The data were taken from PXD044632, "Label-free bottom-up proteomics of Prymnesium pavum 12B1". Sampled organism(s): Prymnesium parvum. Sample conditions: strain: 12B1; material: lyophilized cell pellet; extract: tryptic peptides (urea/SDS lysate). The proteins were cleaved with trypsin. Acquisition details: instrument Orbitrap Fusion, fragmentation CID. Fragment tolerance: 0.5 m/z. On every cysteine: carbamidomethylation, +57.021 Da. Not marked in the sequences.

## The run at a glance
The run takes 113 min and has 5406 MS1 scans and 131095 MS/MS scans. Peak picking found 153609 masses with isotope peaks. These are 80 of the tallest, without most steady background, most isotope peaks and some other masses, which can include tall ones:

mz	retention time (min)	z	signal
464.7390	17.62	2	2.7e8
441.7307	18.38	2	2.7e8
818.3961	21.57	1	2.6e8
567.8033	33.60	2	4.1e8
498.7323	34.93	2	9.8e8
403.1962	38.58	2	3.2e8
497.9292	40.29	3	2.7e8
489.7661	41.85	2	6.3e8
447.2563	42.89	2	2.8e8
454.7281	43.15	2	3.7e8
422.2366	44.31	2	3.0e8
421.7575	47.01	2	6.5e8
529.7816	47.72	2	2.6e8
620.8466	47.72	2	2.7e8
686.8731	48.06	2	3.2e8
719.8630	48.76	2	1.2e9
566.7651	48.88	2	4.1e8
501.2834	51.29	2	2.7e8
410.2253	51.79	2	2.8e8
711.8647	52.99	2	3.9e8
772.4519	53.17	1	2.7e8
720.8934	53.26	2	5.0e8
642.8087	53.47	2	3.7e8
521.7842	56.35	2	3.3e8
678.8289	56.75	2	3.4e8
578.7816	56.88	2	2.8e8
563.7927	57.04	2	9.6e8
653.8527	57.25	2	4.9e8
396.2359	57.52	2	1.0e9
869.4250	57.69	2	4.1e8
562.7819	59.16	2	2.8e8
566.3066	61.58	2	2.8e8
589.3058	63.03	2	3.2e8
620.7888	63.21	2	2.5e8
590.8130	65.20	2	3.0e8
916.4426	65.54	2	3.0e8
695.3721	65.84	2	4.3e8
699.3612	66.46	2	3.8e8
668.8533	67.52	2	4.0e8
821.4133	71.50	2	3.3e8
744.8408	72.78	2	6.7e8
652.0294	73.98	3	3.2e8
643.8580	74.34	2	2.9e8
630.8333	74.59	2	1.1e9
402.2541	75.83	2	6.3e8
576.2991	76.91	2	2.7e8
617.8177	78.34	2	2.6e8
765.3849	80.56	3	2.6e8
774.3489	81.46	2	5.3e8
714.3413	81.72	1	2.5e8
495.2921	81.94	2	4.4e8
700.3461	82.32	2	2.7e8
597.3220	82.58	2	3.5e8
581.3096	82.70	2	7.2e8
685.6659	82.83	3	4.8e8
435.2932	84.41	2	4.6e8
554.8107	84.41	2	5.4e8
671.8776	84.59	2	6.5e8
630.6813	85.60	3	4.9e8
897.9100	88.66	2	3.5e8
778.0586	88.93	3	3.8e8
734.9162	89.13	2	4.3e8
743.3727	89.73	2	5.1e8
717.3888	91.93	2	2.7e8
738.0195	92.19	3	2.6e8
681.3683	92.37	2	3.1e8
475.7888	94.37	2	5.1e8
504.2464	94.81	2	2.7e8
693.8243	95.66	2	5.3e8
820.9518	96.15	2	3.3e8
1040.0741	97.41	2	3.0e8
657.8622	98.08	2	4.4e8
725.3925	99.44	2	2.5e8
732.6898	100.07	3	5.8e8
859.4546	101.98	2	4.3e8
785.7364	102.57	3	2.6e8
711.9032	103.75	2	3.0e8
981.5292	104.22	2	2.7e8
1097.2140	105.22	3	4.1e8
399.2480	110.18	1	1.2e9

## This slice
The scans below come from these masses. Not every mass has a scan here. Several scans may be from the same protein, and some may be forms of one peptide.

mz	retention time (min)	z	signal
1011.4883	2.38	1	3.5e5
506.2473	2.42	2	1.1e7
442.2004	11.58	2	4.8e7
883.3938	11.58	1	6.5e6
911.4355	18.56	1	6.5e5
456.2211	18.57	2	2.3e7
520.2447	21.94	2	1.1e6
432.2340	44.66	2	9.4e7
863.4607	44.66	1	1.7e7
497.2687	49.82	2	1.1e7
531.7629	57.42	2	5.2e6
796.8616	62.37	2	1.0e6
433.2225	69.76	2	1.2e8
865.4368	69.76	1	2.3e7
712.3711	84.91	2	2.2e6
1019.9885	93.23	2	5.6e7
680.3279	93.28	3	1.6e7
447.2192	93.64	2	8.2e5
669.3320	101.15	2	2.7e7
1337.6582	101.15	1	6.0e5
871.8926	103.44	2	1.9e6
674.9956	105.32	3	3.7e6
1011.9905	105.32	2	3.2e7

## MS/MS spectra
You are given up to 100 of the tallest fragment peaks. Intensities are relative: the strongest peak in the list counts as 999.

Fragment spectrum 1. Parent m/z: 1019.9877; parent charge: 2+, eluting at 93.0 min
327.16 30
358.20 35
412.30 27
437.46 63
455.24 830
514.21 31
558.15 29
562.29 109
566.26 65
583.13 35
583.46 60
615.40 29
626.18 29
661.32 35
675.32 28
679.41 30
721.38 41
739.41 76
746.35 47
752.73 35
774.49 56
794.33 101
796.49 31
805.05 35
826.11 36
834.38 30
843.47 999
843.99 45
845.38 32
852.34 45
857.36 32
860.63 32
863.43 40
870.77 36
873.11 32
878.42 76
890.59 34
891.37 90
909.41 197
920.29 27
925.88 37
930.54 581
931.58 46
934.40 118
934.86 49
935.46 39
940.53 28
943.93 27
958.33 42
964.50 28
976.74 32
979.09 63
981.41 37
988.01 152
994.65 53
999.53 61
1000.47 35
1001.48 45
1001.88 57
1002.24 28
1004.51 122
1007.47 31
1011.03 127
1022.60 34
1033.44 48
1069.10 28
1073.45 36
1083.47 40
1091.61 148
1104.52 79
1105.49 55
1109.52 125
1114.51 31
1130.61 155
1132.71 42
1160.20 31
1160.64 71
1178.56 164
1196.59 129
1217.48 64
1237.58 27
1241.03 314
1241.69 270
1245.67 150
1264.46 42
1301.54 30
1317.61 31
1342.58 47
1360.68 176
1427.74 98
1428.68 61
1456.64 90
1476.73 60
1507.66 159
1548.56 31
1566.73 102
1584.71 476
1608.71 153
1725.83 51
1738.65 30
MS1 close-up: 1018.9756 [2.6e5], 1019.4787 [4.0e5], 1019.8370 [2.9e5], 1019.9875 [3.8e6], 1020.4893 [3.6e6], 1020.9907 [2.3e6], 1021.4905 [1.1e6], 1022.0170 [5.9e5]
Putative peptide: IGIFTM[+15.9949]DDISSPYQPGGPK
Probability correct: 99%
Labelled peaks: 358.20 = y4, 455.24 = y5, 583.46 = y6, 661.32 = b6-H2O, 679.41 = b6, 746.35 = y7, 794.33 = b7, 843.47 = y8, 878.42 = y16 2+, 891.37 = b8-H2O, 909.41 = b8, 930.54 = y9, 931.58 = y9 13C, 999.53 = y10-H2O, 1004.51 = b9-H2O, 1011.03 = parent-H2O 2+, 1022.60 = b9, 1091.61 = b10-H2O, 1109.52 = b10, 1130.61 = y11, 1178.56 = b11-H2O, 1196.59 = b11, 1245.67 = y12, 1342.58 = y13-H2O, 1360.68 = y13, 1456.64 = b13, 1507.66 = y14, 1566.73 = b14-H2O, 1584.71 = b14, 1608.71 = y15

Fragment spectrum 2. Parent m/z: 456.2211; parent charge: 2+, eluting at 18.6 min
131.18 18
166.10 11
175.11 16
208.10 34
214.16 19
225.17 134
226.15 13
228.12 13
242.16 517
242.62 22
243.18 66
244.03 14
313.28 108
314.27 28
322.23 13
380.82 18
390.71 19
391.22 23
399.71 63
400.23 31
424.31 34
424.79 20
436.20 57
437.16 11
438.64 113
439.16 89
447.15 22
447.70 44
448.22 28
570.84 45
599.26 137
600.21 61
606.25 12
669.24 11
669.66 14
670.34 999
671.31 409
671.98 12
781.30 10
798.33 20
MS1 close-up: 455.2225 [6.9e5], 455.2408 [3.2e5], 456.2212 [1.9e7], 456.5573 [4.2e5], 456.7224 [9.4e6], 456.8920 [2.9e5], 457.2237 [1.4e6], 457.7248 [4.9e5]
Putative peptide: IQAYNM[+15.9949]R
Probability correct: 99%
Labelled peaks: 175.11 = y1, 225.17 = b2-NH3, 242.16 = b2, 313.28 = b3, 399.71 = y6 2+, 436.20 = y3, 437.16 = y3 13C, 447.15 = parent-H2O 2+, 599.26 = y4, 600.21 = y4 13C, 670.34 = y5, 671.31 = y5 13C, 798.33 = y6

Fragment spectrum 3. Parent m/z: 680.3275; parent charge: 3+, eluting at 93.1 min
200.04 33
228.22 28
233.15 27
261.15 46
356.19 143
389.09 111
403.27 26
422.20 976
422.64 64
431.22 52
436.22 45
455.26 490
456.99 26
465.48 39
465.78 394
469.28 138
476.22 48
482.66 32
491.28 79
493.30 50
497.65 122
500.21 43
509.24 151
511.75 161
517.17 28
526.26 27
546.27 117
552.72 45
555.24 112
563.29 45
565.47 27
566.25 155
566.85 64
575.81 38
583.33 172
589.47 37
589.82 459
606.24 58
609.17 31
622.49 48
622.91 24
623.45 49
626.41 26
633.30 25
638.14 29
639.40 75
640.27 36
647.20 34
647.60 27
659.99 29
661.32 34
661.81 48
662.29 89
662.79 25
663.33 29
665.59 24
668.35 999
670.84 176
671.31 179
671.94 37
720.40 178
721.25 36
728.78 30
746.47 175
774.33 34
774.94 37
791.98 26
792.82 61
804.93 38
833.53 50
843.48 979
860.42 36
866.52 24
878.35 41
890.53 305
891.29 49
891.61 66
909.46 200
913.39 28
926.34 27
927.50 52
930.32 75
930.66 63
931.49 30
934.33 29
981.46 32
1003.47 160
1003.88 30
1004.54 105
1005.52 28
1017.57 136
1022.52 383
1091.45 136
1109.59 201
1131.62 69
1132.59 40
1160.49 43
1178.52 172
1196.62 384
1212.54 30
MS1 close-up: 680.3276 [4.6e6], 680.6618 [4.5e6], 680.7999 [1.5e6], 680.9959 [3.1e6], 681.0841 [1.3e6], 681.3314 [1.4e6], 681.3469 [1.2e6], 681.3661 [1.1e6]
The same neutral mass as scan 1, in a different charge state and at about the same time. Shared peaks include scan 1's b8, b9, b10, b11, y5, y6, y7 and y8.
Putative peptide: IGIFTM[+15.9949]DDISSPYQPGGPK
Probability correct: 99%
Labelled peaks: 422.20 = y8 2+, 455.26 = y5, 465.78 = y9 2+, 509.24 = y10 2+, 511.75 = b9 2+, 546.27 = b10-H2O 2+, 555.24 = b10 2+, 566.25 = y11 2+ or y6-NH3, 583.33 = y6, 589.82 = b11-H2O 2+, 623.45 = y12 2+, 746.47 = y7, 804.93 = y15 2+, 843.48 = y8, 909.46 = b8, 1017.57 = y10, 1022.52 = b9, 1109.59 = b10, 1178.52 = b11-H2O, 1196.62 = b11

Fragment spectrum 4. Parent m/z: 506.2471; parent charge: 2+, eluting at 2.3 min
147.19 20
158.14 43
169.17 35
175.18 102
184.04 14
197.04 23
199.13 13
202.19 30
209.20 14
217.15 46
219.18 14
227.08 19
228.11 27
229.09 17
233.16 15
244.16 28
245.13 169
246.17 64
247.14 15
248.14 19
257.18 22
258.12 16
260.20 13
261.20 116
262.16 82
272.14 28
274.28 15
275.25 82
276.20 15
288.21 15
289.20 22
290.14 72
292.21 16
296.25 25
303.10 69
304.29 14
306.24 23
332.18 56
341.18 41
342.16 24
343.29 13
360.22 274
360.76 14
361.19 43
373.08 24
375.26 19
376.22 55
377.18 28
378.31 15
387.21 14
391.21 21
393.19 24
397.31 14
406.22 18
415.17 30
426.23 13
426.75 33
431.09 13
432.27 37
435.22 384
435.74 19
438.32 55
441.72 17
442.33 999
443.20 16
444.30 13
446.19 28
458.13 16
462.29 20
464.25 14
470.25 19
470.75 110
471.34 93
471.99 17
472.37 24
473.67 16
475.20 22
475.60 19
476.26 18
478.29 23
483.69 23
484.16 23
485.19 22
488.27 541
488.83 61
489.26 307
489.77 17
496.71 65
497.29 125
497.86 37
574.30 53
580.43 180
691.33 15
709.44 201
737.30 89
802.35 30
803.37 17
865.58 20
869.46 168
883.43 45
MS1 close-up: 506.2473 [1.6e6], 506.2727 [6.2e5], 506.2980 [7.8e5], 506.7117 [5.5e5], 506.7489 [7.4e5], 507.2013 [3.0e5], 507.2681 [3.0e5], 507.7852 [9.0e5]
Putative peptide: AACEAAYKK
Probability correct: 99%
Labelled peaks: 147.19 = y1, 275.25 = y2, 303.10 = b3, 432.27 = b4, 435.22 = y7 2+, 438.32 = y3, 470.75 = y8 2+, 475.20 = a5, 497.29 = parent-H2O 2+, 574.30 = b6, 580.43 = y5, 709.44 = y6, 737.30 = b7, 869.46 = y7

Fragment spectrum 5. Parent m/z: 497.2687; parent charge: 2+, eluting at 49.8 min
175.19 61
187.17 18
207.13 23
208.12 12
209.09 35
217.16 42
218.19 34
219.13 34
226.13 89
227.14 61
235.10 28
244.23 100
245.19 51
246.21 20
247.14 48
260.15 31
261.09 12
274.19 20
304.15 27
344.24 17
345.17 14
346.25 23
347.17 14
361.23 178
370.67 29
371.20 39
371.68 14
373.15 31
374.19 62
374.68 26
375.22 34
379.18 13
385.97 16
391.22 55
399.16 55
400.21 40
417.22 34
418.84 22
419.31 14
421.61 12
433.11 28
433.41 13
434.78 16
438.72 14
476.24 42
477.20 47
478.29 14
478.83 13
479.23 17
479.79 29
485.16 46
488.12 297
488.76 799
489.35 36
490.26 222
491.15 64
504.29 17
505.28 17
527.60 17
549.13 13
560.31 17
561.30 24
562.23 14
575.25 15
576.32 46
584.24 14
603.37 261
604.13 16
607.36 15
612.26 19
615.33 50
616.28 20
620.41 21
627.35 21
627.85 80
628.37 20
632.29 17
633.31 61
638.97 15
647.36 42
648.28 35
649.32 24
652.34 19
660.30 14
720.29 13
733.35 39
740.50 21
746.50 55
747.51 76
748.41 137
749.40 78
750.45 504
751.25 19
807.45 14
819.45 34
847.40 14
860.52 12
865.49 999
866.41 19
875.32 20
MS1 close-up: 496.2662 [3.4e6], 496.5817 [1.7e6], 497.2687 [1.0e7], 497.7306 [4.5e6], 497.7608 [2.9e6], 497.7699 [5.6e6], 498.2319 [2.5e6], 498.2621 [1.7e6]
Putative peptide: KDFLESVR
Probability correct: 99%
Labelled peaks: 175.19 = y1, 226.13 = b2-H2O, 244.23 = b2, 274.19 = y2, 361.23 = y3, 373.15 = b3-H2O, 374.19 = b3-NH3, 391.22 = b3, 488.76 = parent-H2O 2+, 490.26 = y4, 491.15 = y4 13C, 603.37 = y5, 615.33 = b5-H2O, 633.31 = b5, 750.45 = y6, 819.45 = b7, 865.49 = y7, 866.41 = y7 13C

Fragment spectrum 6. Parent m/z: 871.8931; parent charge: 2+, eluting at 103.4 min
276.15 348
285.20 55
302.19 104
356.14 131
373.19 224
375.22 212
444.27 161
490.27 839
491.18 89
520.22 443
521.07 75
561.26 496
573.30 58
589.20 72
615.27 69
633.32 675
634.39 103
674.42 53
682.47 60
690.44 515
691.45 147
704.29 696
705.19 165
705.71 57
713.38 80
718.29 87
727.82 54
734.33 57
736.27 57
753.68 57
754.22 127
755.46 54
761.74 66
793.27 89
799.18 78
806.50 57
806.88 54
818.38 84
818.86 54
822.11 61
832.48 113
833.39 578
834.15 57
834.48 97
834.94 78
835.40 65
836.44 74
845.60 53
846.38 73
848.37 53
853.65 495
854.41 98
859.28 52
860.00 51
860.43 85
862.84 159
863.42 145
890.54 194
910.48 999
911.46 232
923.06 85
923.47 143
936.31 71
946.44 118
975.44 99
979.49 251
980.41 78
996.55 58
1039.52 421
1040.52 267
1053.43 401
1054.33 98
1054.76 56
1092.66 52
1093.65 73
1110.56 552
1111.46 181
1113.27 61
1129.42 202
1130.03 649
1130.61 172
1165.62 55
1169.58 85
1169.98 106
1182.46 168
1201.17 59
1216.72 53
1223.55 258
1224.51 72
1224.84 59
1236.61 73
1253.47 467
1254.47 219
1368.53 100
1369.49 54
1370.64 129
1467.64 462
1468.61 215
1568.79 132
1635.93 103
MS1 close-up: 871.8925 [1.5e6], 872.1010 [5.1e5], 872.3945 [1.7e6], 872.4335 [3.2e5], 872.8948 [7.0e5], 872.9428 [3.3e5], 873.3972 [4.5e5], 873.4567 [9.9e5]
Putative peptide: [+27.9949]-SEGAFLAEGYEADVTR
Probability correct: 90%
Labelled peaks: 276.15 = y2, 302.19 = b3, 356.14 = b4-NH3, 373.19 = b4, 375.22 = y3, 490.27 = y4, 491.18 = y4 13C, 520.22 = b5, 521.07 = b5 13C, 561.26 = y5, 615.27 = b6-H2O, 633.32 = b6, 634.39 = b6 13C, 690.44 = y6, 691.45 = y6 13C, 704.29 = b7, 705.19 = b7 13C, 833.39 = b8, 836.44 = y7-NH3, 862.84 = parent-H2O 2+, 890.54 = b9, 910.48 = y8, 911.46 = y8 13C, 1039.52 = y9, 1040.52 = y9 13C, 1053.43 = b10, 1054.33 = b10 13C, 1110.56 = y10, 1111.46 = y10 13C, 1182.46 = b11, 1223.55 = y11, 1224.51 = y11 13C, 1253.47 = b12, 1254.47 = b12 13C, 1368.53 = b13, 1369.49 = b13 13C, 1370.64 = y12, 1467.64 = b14, 1468.61 = b14 13C, 1568.79 = b15

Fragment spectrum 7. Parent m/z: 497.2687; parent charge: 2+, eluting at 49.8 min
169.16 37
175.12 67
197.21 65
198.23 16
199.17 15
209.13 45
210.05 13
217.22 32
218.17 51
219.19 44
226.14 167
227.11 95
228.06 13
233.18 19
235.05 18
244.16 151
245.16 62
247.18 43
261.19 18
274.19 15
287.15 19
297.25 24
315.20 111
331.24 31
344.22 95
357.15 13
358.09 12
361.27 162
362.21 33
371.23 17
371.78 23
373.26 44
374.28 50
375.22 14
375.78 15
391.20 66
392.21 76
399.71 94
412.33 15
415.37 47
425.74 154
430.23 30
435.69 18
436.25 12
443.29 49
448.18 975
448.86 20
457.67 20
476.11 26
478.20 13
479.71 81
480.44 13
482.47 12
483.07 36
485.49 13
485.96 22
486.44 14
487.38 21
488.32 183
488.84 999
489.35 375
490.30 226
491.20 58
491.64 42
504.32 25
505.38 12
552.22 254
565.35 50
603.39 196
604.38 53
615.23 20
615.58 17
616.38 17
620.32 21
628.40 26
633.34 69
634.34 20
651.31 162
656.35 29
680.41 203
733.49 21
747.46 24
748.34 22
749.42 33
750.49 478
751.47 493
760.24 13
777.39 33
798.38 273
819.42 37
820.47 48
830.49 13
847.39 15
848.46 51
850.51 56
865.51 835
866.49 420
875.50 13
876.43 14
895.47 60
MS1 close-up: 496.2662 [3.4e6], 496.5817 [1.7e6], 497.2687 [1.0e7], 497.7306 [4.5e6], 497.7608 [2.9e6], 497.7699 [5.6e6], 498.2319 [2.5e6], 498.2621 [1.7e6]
Same precursor as scan 5 and at about the same time. Shared peaks include scan 5's b5, b7, y1, y3, y4, y5, y6 and y7.
Putative peptide: KDFLESVR
Probability correct: 99%
Labelled peaks: 175.12 = y1, 226.14 = b2-H2O, 244.16 = b2, 344.22 = y3-NH3, 361.27 = y3, 362.21 = y3 13C, 373.26 = b3-H2O, 374.28 = b3-NH3, 375.22 = b3-NH3 13C, 391.20 = b3, 487.38 = b4-NH3, 488.32 = parent-H2O 2+, 490.30 = y4, 491.20 = y4 13C, 504.32 = b4, 603.39 = y5, 604.38 = y5 13C, 633.34 = b5, 634.34 = b5 13C, 733.49 = y6-NH3, 750.49 = y6, 819.42 = b7, 848.46 = y7-NH3, 865.51 = y7, 866.49 = y7 13C

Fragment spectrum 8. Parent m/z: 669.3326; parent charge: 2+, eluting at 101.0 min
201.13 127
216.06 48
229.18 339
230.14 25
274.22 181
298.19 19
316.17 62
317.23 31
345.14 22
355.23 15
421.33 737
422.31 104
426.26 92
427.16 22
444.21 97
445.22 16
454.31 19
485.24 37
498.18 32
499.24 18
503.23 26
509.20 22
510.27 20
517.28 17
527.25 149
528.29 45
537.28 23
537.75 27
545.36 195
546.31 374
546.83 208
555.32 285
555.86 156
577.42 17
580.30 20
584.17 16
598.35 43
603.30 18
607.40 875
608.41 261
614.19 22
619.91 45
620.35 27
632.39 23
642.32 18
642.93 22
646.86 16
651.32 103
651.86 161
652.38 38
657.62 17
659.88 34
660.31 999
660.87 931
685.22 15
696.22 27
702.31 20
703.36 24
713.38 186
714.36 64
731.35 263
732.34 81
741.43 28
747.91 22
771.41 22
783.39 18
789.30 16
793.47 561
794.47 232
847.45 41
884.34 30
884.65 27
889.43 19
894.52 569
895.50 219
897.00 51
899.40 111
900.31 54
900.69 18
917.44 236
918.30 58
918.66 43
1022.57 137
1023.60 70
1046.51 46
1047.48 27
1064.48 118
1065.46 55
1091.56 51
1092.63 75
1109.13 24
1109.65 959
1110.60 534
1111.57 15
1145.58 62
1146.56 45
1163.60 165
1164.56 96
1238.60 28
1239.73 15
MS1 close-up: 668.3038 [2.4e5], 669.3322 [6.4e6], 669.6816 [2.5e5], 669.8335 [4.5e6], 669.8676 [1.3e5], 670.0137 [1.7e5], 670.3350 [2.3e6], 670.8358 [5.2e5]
Putative peptide: VESQTWWFVR
Probability correct: 99%
Labelled peaks: 201.13 = a2, 229.18 = b2, 274.22 = y2, 298.19 = b3-H2O, 316.17 = b3, 421.33 = y3, 422.31 = y3 13C, 426.26 = b4-H2O, 444.21 = b4, 445.22 = b4 13C, 527.25 = b5-H2O, 545.36 = b5, 546.31 = y8-H2O 2+, 555.32 = y8 2+, 607.40 = y4, 608.41 = y4 13C, 619.91 = y9 2+, 660.31 = parent-H2O 2+, 703.36 = a6, 713.38 = b6-H2O, 731.35 = b6, 732.34 = b6 13C, 793.47 = y5, 794.47 = y5 13C, 894.52 = y6, 895.50 = y6 13C, 899.40 = b7-H2O, 900.31 = b7-H2O 13C, 917.44 = b7, 918.30 = b7 13C, 1022.57 = y7, 1023.60 = y7 13C, 1046.51 = b8-H2O, 1064.48 = b8, 1065.46 = b8 13C, 1091.56 = y8-H2O, 1092.63 = y8-NH3, 1109.65 = y8, 1110.60 = y8 13C, 1145.58 = b9-H2O, 1163.60 = b9, 1164.56 = b9 13C, 1238.60 = y9, 1239.73 = y9 13C

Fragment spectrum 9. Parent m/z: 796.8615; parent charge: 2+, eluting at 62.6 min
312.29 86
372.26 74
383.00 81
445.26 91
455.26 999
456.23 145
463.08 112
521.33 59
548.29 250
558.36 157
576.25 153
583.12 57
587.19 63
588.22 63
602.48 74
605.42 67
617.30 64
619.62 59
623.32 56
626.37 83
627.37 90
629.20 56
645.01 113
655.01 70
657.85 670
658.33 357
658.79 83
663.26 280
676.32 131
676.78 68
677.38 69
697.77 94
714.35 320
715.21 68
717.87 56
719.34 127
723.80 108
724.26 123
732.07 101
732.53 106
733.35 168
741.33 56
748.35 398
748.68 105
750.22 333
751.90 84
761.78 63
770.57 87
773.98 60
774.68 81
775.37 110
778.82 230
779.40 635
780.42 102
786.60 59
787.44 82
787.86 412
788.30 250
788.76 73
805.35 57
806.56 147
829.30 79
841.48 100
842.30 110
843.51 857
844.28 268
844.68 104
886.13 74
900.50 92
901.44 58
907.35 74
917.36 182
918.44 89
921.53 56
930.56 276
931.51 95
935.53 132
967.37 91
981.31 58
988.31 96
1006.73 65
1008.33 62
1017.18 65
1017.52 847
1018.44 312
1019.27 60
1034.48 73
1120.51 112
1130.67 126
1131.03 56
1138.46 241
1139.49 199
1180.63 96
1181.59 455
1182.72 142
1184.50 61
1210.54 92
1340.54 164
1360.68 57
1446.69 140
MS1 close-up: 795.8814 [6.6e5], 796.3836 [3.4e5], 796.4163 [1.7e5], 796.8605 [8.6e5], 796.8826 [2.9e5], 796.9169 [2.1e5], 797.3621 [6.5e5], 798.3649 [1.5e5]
Relative to scan 3, the neutral mass is about 446.25 Da lighter. Shared peaks include scan 3's y5, y8, y10 and y12 2+. Moved by the same mass: scan 3's b8 to 463.08 (b4 here), b9 to 576.25 (b5 here), b10 to 663.26 (b6 here), b11 to 750.22 (b7 here).
Putative peptide: TMDDISSPYQPGGPK
Probability correct: 99%
Labelled peaks: 455.26 = y5, 456.23 = y5 13C, 463.08 = b4, 548.29 = a5, 576.25 = b5, 623.32 = y12 2+, 663.26 = b6, 750.22 = b7, 787.86 = parent-H2O 2+, 829.30 = b8-H2O, 843.51 = y8, 930.56 = y9, 931.51 = y9 13C, 1017.52 = y10, 1018.44 = y10 13C, 1120.51 = b10-H2O, 1130.67 = y11, 1138.46 = b10, 1139.49 = b10 13C, 1360.68 = y13, 1446.69 = b14

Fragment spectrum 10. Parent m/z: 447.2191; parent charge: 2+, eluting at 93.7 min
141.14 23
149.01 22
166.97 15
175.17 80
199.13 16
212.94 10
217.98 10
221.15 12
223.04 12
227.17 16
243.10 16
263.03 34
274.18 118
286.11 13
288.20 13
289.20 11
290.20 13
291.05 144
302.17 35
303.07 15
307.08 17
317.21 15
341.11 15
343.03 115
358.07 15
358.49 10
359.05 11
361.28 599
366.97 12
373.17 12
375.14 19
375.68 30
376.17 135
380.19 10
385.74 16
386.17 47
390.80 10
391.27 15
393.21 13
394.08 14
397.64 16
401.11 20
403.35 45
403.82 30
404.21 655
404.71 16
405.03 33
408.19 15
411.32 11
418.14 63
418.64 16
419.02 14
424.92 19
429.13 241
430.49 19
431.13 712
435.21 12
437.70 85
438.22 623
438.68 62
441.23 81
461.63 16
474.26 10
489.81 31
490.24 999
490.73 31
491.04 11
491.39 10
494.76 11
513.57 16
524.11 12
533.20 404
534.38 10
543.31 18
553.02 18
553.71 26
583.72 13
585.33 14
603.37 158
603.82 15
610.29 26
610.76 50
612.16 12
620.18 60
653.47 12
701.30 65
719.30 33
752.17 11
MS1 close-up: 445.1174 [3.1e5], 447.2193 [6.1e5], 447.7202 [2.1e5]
Relative to scan 5, this peptide measures about 100.10 Da lighter. Shared peaks include that scan's y1, y2, y3, y4 and y5. Shifted by that mass: scan 5's b3 to 291.05 (b2 here), b5 to 533.20 (b4 here), b7 to 719.30 (b6 here).
Putative peptide: [+27.9949]-DFLESVR
Probability correct: 90%
Labelled peaks: 175.17 = y1, 263.03 = a2, 274.18 = y2, 291.05 = b2, 302.17 = y5 2+, 361.28 = y3, 375.68 = y6 2+, 376.17 = a3, 386.17 = b3-H2O, 404.21 = b3, 438.22 = parent-H2O 2+, 490.24 = y4, 533.20 = b4, 534.38 = b4 13C, 603.37 = y5, 620.18 = b5, 701.30 = b6-H2O, 719.30 = b6

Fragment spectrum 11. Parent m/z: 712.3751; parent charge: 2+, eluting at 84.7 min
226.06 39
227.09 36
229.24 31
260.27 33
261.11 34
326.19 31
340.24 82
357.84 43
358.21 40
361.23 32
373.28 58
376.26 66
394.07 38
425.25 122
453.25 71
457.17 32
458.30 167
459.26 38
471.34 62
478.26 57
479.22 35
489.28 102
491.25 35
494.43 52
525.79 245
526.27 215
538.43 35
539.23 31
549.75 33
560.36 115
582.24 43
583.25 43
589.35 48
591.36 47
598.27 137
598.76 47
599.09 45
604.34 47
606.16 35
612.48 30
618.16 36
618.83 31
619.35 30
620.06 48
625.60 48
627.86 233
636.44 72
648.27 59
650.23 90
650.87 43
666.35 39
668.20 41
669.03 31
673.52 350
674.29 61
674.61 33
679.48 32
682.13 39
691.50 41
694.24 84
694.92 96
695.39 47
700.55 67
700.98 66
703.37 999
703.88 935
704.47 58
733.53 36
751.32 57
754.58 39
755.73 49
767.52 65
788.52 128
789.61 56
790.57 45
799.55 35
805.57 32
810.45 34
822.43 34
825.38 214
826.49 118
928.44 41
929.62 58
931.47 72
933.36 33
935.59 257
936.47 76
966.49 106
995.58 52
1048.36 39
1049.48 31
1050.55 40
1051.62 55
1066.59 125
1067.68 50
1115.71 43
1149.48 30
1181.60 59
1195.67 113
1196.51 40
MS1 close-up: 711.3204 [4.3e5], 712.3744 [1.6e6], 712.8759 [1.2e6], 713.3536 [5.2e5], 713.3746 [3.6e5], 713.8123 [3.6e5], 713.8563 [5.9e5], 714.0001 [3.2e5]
Putative peptide: EVEMFDLALTKK
Probability correct: 99%
Labelled peaks: 229.24 = b2, 340.24 = b3-H2O, 358.21 = b3, 376.26 = y3, 489.28 = b4 or y4, 560.36 = y5, 598.27 = y10 2+, 636.44 = b5, 673.52 = y6, 703.37 = parent-H2O 2+, 751.32 = b6, 788.52 = y7, 789.61 = y7 13C, 935.59 = y8, 936.47 = y8 13C, 1066.59 = y9, 1067.68 = y9 13C, 1195.67 = y10, 1196.51 = y10 13C

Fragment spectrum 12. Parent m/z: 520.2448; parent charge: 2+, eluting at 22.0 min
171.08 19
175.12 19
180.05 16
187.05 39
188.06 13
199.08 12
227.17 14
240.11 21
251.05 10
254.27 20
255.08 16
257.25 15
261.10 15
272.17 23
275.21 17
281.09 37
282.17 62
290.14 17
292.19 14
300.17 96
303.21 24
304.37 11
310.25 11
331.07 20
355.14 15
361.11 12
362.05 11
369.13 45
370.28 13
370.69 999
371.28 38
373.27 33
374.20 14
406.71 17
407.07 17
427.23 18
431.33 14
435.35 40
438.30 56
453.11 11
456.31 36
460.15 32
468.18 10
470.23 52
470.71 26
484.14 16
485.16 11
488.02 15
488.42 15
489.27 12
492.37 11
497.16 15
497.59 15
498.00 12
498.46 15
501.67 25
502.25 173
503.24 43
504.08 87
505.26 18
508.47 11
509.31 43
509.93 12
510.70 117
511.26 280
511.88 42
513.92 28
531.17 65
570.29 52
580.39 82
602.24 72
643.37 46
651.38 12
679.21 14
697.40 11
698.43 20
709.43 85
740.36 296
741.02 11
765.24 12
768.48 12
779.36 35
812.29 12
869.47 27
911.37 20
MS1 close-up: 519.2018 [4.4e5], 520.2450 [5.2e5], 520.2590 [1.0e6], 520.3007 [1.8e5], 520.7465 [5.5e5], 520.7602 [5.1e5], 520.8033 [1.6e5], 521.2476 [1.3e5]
Relative to scan 4, the neutral mass is about 28.00 Da heavier. Shared peaks include scan 4's y3, y5, y6, y7, y7 2+ and y8 2+. Shifted by that mass: scan 4's b4 to 460.15, b6 to 602.24.
Putative peptide: [+27.9949]-AACEAAYKK
Probability correct: 90%
Labelled peaks: 303.21 = a3, 435.35 = y7 2+, 438.30 = y3, 460.15 = b4, 470.71 = y8 2+, 509.31 = y4, 511.26 = parent-H2O 2+, 531.17 = b5, 580.39 = y5, 602.24 = b6, 709.43 = y6, 869.47 = y7

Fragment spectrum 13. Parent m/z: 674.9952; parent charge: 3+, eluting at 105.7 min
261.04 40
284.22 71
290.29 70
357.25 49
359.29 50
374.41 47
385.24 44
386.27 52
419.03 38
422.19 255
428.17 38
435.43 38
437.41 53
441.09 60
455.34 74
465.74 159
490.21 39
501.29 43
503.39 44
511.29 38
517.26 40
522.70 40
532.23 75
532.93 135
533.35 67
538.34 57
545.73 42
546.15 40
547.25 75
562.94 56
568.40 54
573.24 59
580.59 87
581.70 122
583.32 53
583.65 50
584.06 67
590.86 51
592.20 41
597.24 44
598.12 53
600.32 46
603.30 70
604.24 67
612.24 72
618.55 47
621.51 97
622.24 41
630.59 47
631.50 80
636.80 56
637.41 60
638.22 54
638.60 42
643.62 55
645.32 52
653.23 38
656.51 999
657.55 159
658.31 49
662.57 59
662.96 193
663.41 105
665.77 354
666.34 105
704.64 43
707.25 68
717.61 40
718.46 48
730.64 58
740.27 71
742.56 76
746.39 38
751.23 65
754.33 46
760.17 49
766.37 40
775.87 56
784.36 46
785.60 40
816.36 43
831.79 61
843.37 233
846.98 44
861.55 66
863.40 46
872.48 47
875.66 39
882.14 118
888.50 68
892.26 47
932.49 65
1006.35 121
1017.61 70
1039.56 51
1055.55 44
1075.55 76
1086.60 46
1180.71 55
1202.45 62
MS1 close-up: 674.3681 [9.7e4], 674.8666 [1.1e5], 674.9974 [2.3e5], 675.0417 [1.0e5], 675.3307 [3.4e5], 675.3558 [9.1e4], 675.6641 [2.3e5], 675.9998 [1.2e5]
Compared with scan 3, the neutral mass is about 16.00 Da lighter. Recurring here: scan 3's y5, y6, y8, y8 2+, y9 2+ and y10. Moved by the same mass: scan 3's b9 to 1006.35.
Putative peptide: IGIFTMDDISSPYQPGGPK
Probability correct: 99%
Labelled peaks: 422.19 = y8 2+, 455.34 = y5, 465.74 = y9 2+, 532.23 = b5, 581.70 = b11-H2O 2+, 583.32 = y6, 663.41 = b6, 843.37 = y8, 1006.35 = b9, 1017.61 = y10

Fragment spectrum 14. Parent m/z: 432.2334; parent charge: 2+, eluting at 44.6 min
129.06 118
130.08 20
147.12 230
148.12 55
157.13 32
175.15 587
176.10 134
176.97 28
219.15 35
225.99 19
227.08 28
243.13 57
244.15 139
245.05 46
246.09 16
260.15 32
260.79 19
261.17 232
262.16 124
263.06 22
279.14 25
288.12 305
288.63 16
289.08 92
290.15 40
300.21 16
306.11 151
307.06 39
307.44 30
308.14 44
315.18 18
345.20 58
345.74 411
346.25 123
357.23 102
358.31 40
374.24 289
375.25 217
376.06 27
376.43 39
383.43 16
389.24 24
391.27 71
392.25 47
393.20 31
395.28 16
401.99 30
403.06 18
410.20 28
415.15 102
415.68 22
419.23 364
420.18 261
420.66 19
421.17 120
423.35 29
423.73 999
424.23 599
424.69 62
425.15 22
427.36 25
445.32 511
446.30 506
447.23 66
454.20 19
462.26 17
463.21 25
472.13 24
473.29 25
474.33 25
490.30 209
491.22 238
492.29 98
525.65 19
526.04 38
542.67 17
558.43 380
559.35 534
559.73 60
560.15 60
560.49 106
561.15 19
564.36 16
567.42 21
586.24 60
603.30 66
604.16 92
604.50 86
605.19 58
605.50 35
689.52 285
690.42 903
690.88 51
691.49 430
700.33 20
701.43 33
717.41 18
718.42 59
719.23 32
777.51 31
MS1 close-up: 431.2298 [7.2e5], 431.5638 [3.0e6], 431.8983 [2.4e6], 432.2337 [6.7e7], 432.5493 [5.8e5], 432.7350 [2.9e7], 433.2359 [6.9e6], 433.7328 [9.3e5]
Putative peptide: SSMLALNK
Probability correct: 99%
Labelled peaks: 129.06 = y1-H2O, 147.12 = y1 or a2, 157.13 = b2-H2O, 175.15 = b2, 244.15 = y2-NH3, 261.17 = y2, 288.12 = b3-H2O, 306.11 = b3, 357.23 = y3-NH3, 374.24 = y3, 391.27 = a4, 419.23 = b4, 445.32 = y4, 490.30 = b5, 558.43 = y5, 603.30 = b6, 689.52 = y6, 717.41 = b7

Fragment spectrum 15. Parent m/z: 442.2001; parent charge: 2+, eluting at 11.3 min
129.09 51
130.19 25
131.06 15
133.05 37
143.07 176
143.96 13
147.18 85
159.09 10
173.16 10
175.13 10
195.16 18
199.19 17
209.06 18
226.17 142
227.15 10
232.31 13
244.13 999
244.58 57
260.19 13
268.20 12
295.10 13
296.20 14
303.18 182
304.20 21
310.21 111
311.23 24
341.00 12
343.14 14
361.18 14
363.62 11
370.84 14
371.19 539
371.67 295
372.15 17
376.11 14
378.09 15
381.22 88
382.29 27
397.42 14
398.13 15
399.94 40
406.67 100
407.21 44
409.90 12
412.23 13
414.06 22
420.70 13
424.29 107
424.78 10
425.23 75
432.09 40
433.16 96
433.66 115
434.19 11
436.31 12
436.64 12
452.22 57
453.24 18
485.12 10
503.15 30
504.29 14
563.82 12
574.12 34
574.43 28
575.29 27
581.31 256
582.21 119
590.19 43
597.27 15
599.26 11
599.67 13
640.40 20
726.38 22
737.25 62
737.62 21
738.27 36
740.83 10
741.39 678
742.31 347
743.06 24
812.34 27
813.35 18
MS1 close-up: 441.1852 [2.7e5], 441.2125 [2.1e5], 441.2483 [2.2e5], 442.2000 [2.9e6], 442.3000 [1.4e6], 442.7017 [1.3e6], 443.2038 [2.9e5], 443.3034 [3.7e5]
Against scan 4, the neutral mass is about 128.09 Da lighter. Shared peaks include that scan's b3, b4, b6, b7 and y1. Shifted by that mass, divided by the ion's charge: that scan's y3 to 310.21 (y2 here), y5 to 452.22 (y4 here), y6 to 581.31 (y5 here), y7 to 741.39 (y6 here), y7 2+ to 371.19 (y6 2+ here).
Putative peptide: AACEAAYK
Probability correct: 99%
Labelled peaks: 129.09 = y1-H2O, 143.07 = b2, 147.18 = y1, 303.18 = b3, 310.21 = y2, 371.19 = y6 2+, 381.22 = y3, 382.29 = y3 13C, 406.67 = y7 2+, 414.06 = b4-H2O, 432.09 = b4, 433.16 = parent-H2O 2+, 452.22 = y4, 453.24 = y4 13C, 503.15 = b5, 504.29 = b5 13C, 574.12 = b6, 581.31 = y5, 582.21 = y5 13C, 737.25 = b7, 741.39 = y6, 742.31 = y6 13C, 812.34 = y7

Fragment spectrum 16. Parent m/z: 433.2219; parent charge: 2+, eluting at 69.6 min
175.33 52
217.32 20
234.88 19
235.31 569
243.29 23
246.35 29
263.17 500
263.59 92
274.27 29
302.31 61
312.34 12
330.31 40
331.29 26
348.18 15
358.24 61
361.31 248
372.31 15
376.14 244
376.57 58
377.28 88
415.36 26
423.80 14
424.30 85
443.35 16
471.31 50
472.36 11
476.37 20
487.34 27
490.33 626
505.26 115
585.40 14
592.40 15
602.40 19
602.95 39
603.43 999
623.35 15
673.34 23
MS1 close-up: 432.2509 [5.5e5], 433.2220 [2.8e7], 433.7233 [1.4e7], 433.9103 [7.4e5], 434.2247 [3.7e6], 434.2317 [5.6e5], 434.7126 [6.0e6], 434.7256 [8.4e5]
Against scan 10, the neutral mass is about 27.99 Da lighter. The peaks in common include that scan's y1, y2, y3, y4, y5 and y5 2+. Shifted by that mass: that scan's b2 to 263.17, b4 to 505.26.
Putative peptide: DFLESVR
Probability correct: 99%
Labelled peaks: 175.33 = y1, 235.31 = a2, 263.17 = b2, 274.27 = y2, 302.31 = y5 2+, 358.24 = b3-H2O, 361.31 = y3, 376.14 = b3 or y6 2+, 424.30 = parent-H2O 2+, 487.34 = b4-H2O, 490.33 = y4, 505.26 = b4, 603.43 = y5, 673.34 = b6-H2O

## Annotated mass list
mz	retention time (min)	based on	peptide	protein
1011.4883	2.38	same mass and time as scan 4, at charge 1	AACEAAYKK	Uncharacterized protein (A0AB34IGJ4)
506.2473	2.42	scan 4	AACEAAYKK	Uncharacterized protein (A0AB34IGJ4)
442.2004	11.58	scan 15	AACEAAYK	Uncharacterized protein (A0AB34IGJ4)
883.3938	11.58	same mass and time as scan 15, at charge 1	AACEAAYK	Uncharacterized protein (A0AB34IGJ4)
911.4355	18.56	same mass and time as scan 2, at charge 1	IQAYNM[+15.9949]R	Uncharacterized protein (A0AB34IGJ4)
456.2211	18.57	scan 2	IQAYNM[+15.9949]R	Uncharacterized protein (A0AB34IGJ4)
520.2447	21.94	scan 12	[+27.9949]-AACEAAYKK	Uncharacterized protein (A0AB34IGJ4)
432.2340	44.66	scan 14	SSMLALNK	Uncharacterized protein (A0AB34IGJ4)
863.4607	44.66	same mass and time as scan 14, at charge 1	SSMLALNK	Uncharacterized protein (A0AB34IGJ4)
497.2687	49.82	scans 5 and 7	KDFLESVR	Uncharacterized protein (A0AB34IGJ4)
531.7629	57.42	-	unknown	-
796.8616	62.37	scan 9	TMDDISSPYQPGGPK	Uncharacterized protein (A0AB34IGJ4)
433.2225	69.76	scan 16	DFLESVR	Uncharacterized protein (A0AB34IGJ4)
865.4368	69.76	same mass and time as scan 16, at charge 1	DFLESVR	Uncharacterized protein (A0AB34IGJ4)
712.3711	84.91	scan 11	EVEMFDLALTKK	Uncharacterized protein (A0AB34IGJ4)
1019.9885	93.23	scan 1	IGIFTM[+15.9949]DDISSPYQPGGPK	Uncharacterized protein (A0AB34IGJ4)
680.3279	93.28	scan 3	IGIFTM[+15.9949]DDISSPYQPGGPK	Uncharacterized protein (A0AB34IGJ4)
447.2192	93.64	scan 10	[+27.9949]-DFLESVR	Uncharacterized protein (A0AB34IGJ4)
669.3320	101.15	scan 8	VESQTWWFVR	Uncharacterized protein (A0AB34IGJ4)
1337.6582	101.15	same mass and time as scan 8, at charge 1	VESQTWWFVR	Uncharacterized protein (A0AB34IGJ4)
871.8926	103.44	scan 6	[+27.9949]-SEGAFLAEGYEADVTR	Uncharacterized protein (A0AB34IGJ4)
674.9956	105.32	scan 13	IGIFTMDDISSPYQPGGPK	Uncharacterized protein (A0AB34IGJ4)
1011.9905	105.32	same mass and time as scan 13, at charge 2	IGIFTMDDISSPYQPGGPK	Uncharacterized protein (A0AB34IGJ4)

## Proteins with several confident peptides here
- Scans 1, 2, 3, 4, 5, 6, 7, 8, 9, 10, 11, 12, 13, 14, 15 and 16: 11 peptides of Uncharacterized protein (AB1Y20_013387, A0AB34IGJ4). These scans cover residues 72-90, 102-117, 120-127, 136-145, 150-164, 170-178 and 182-193 of its 216 residues.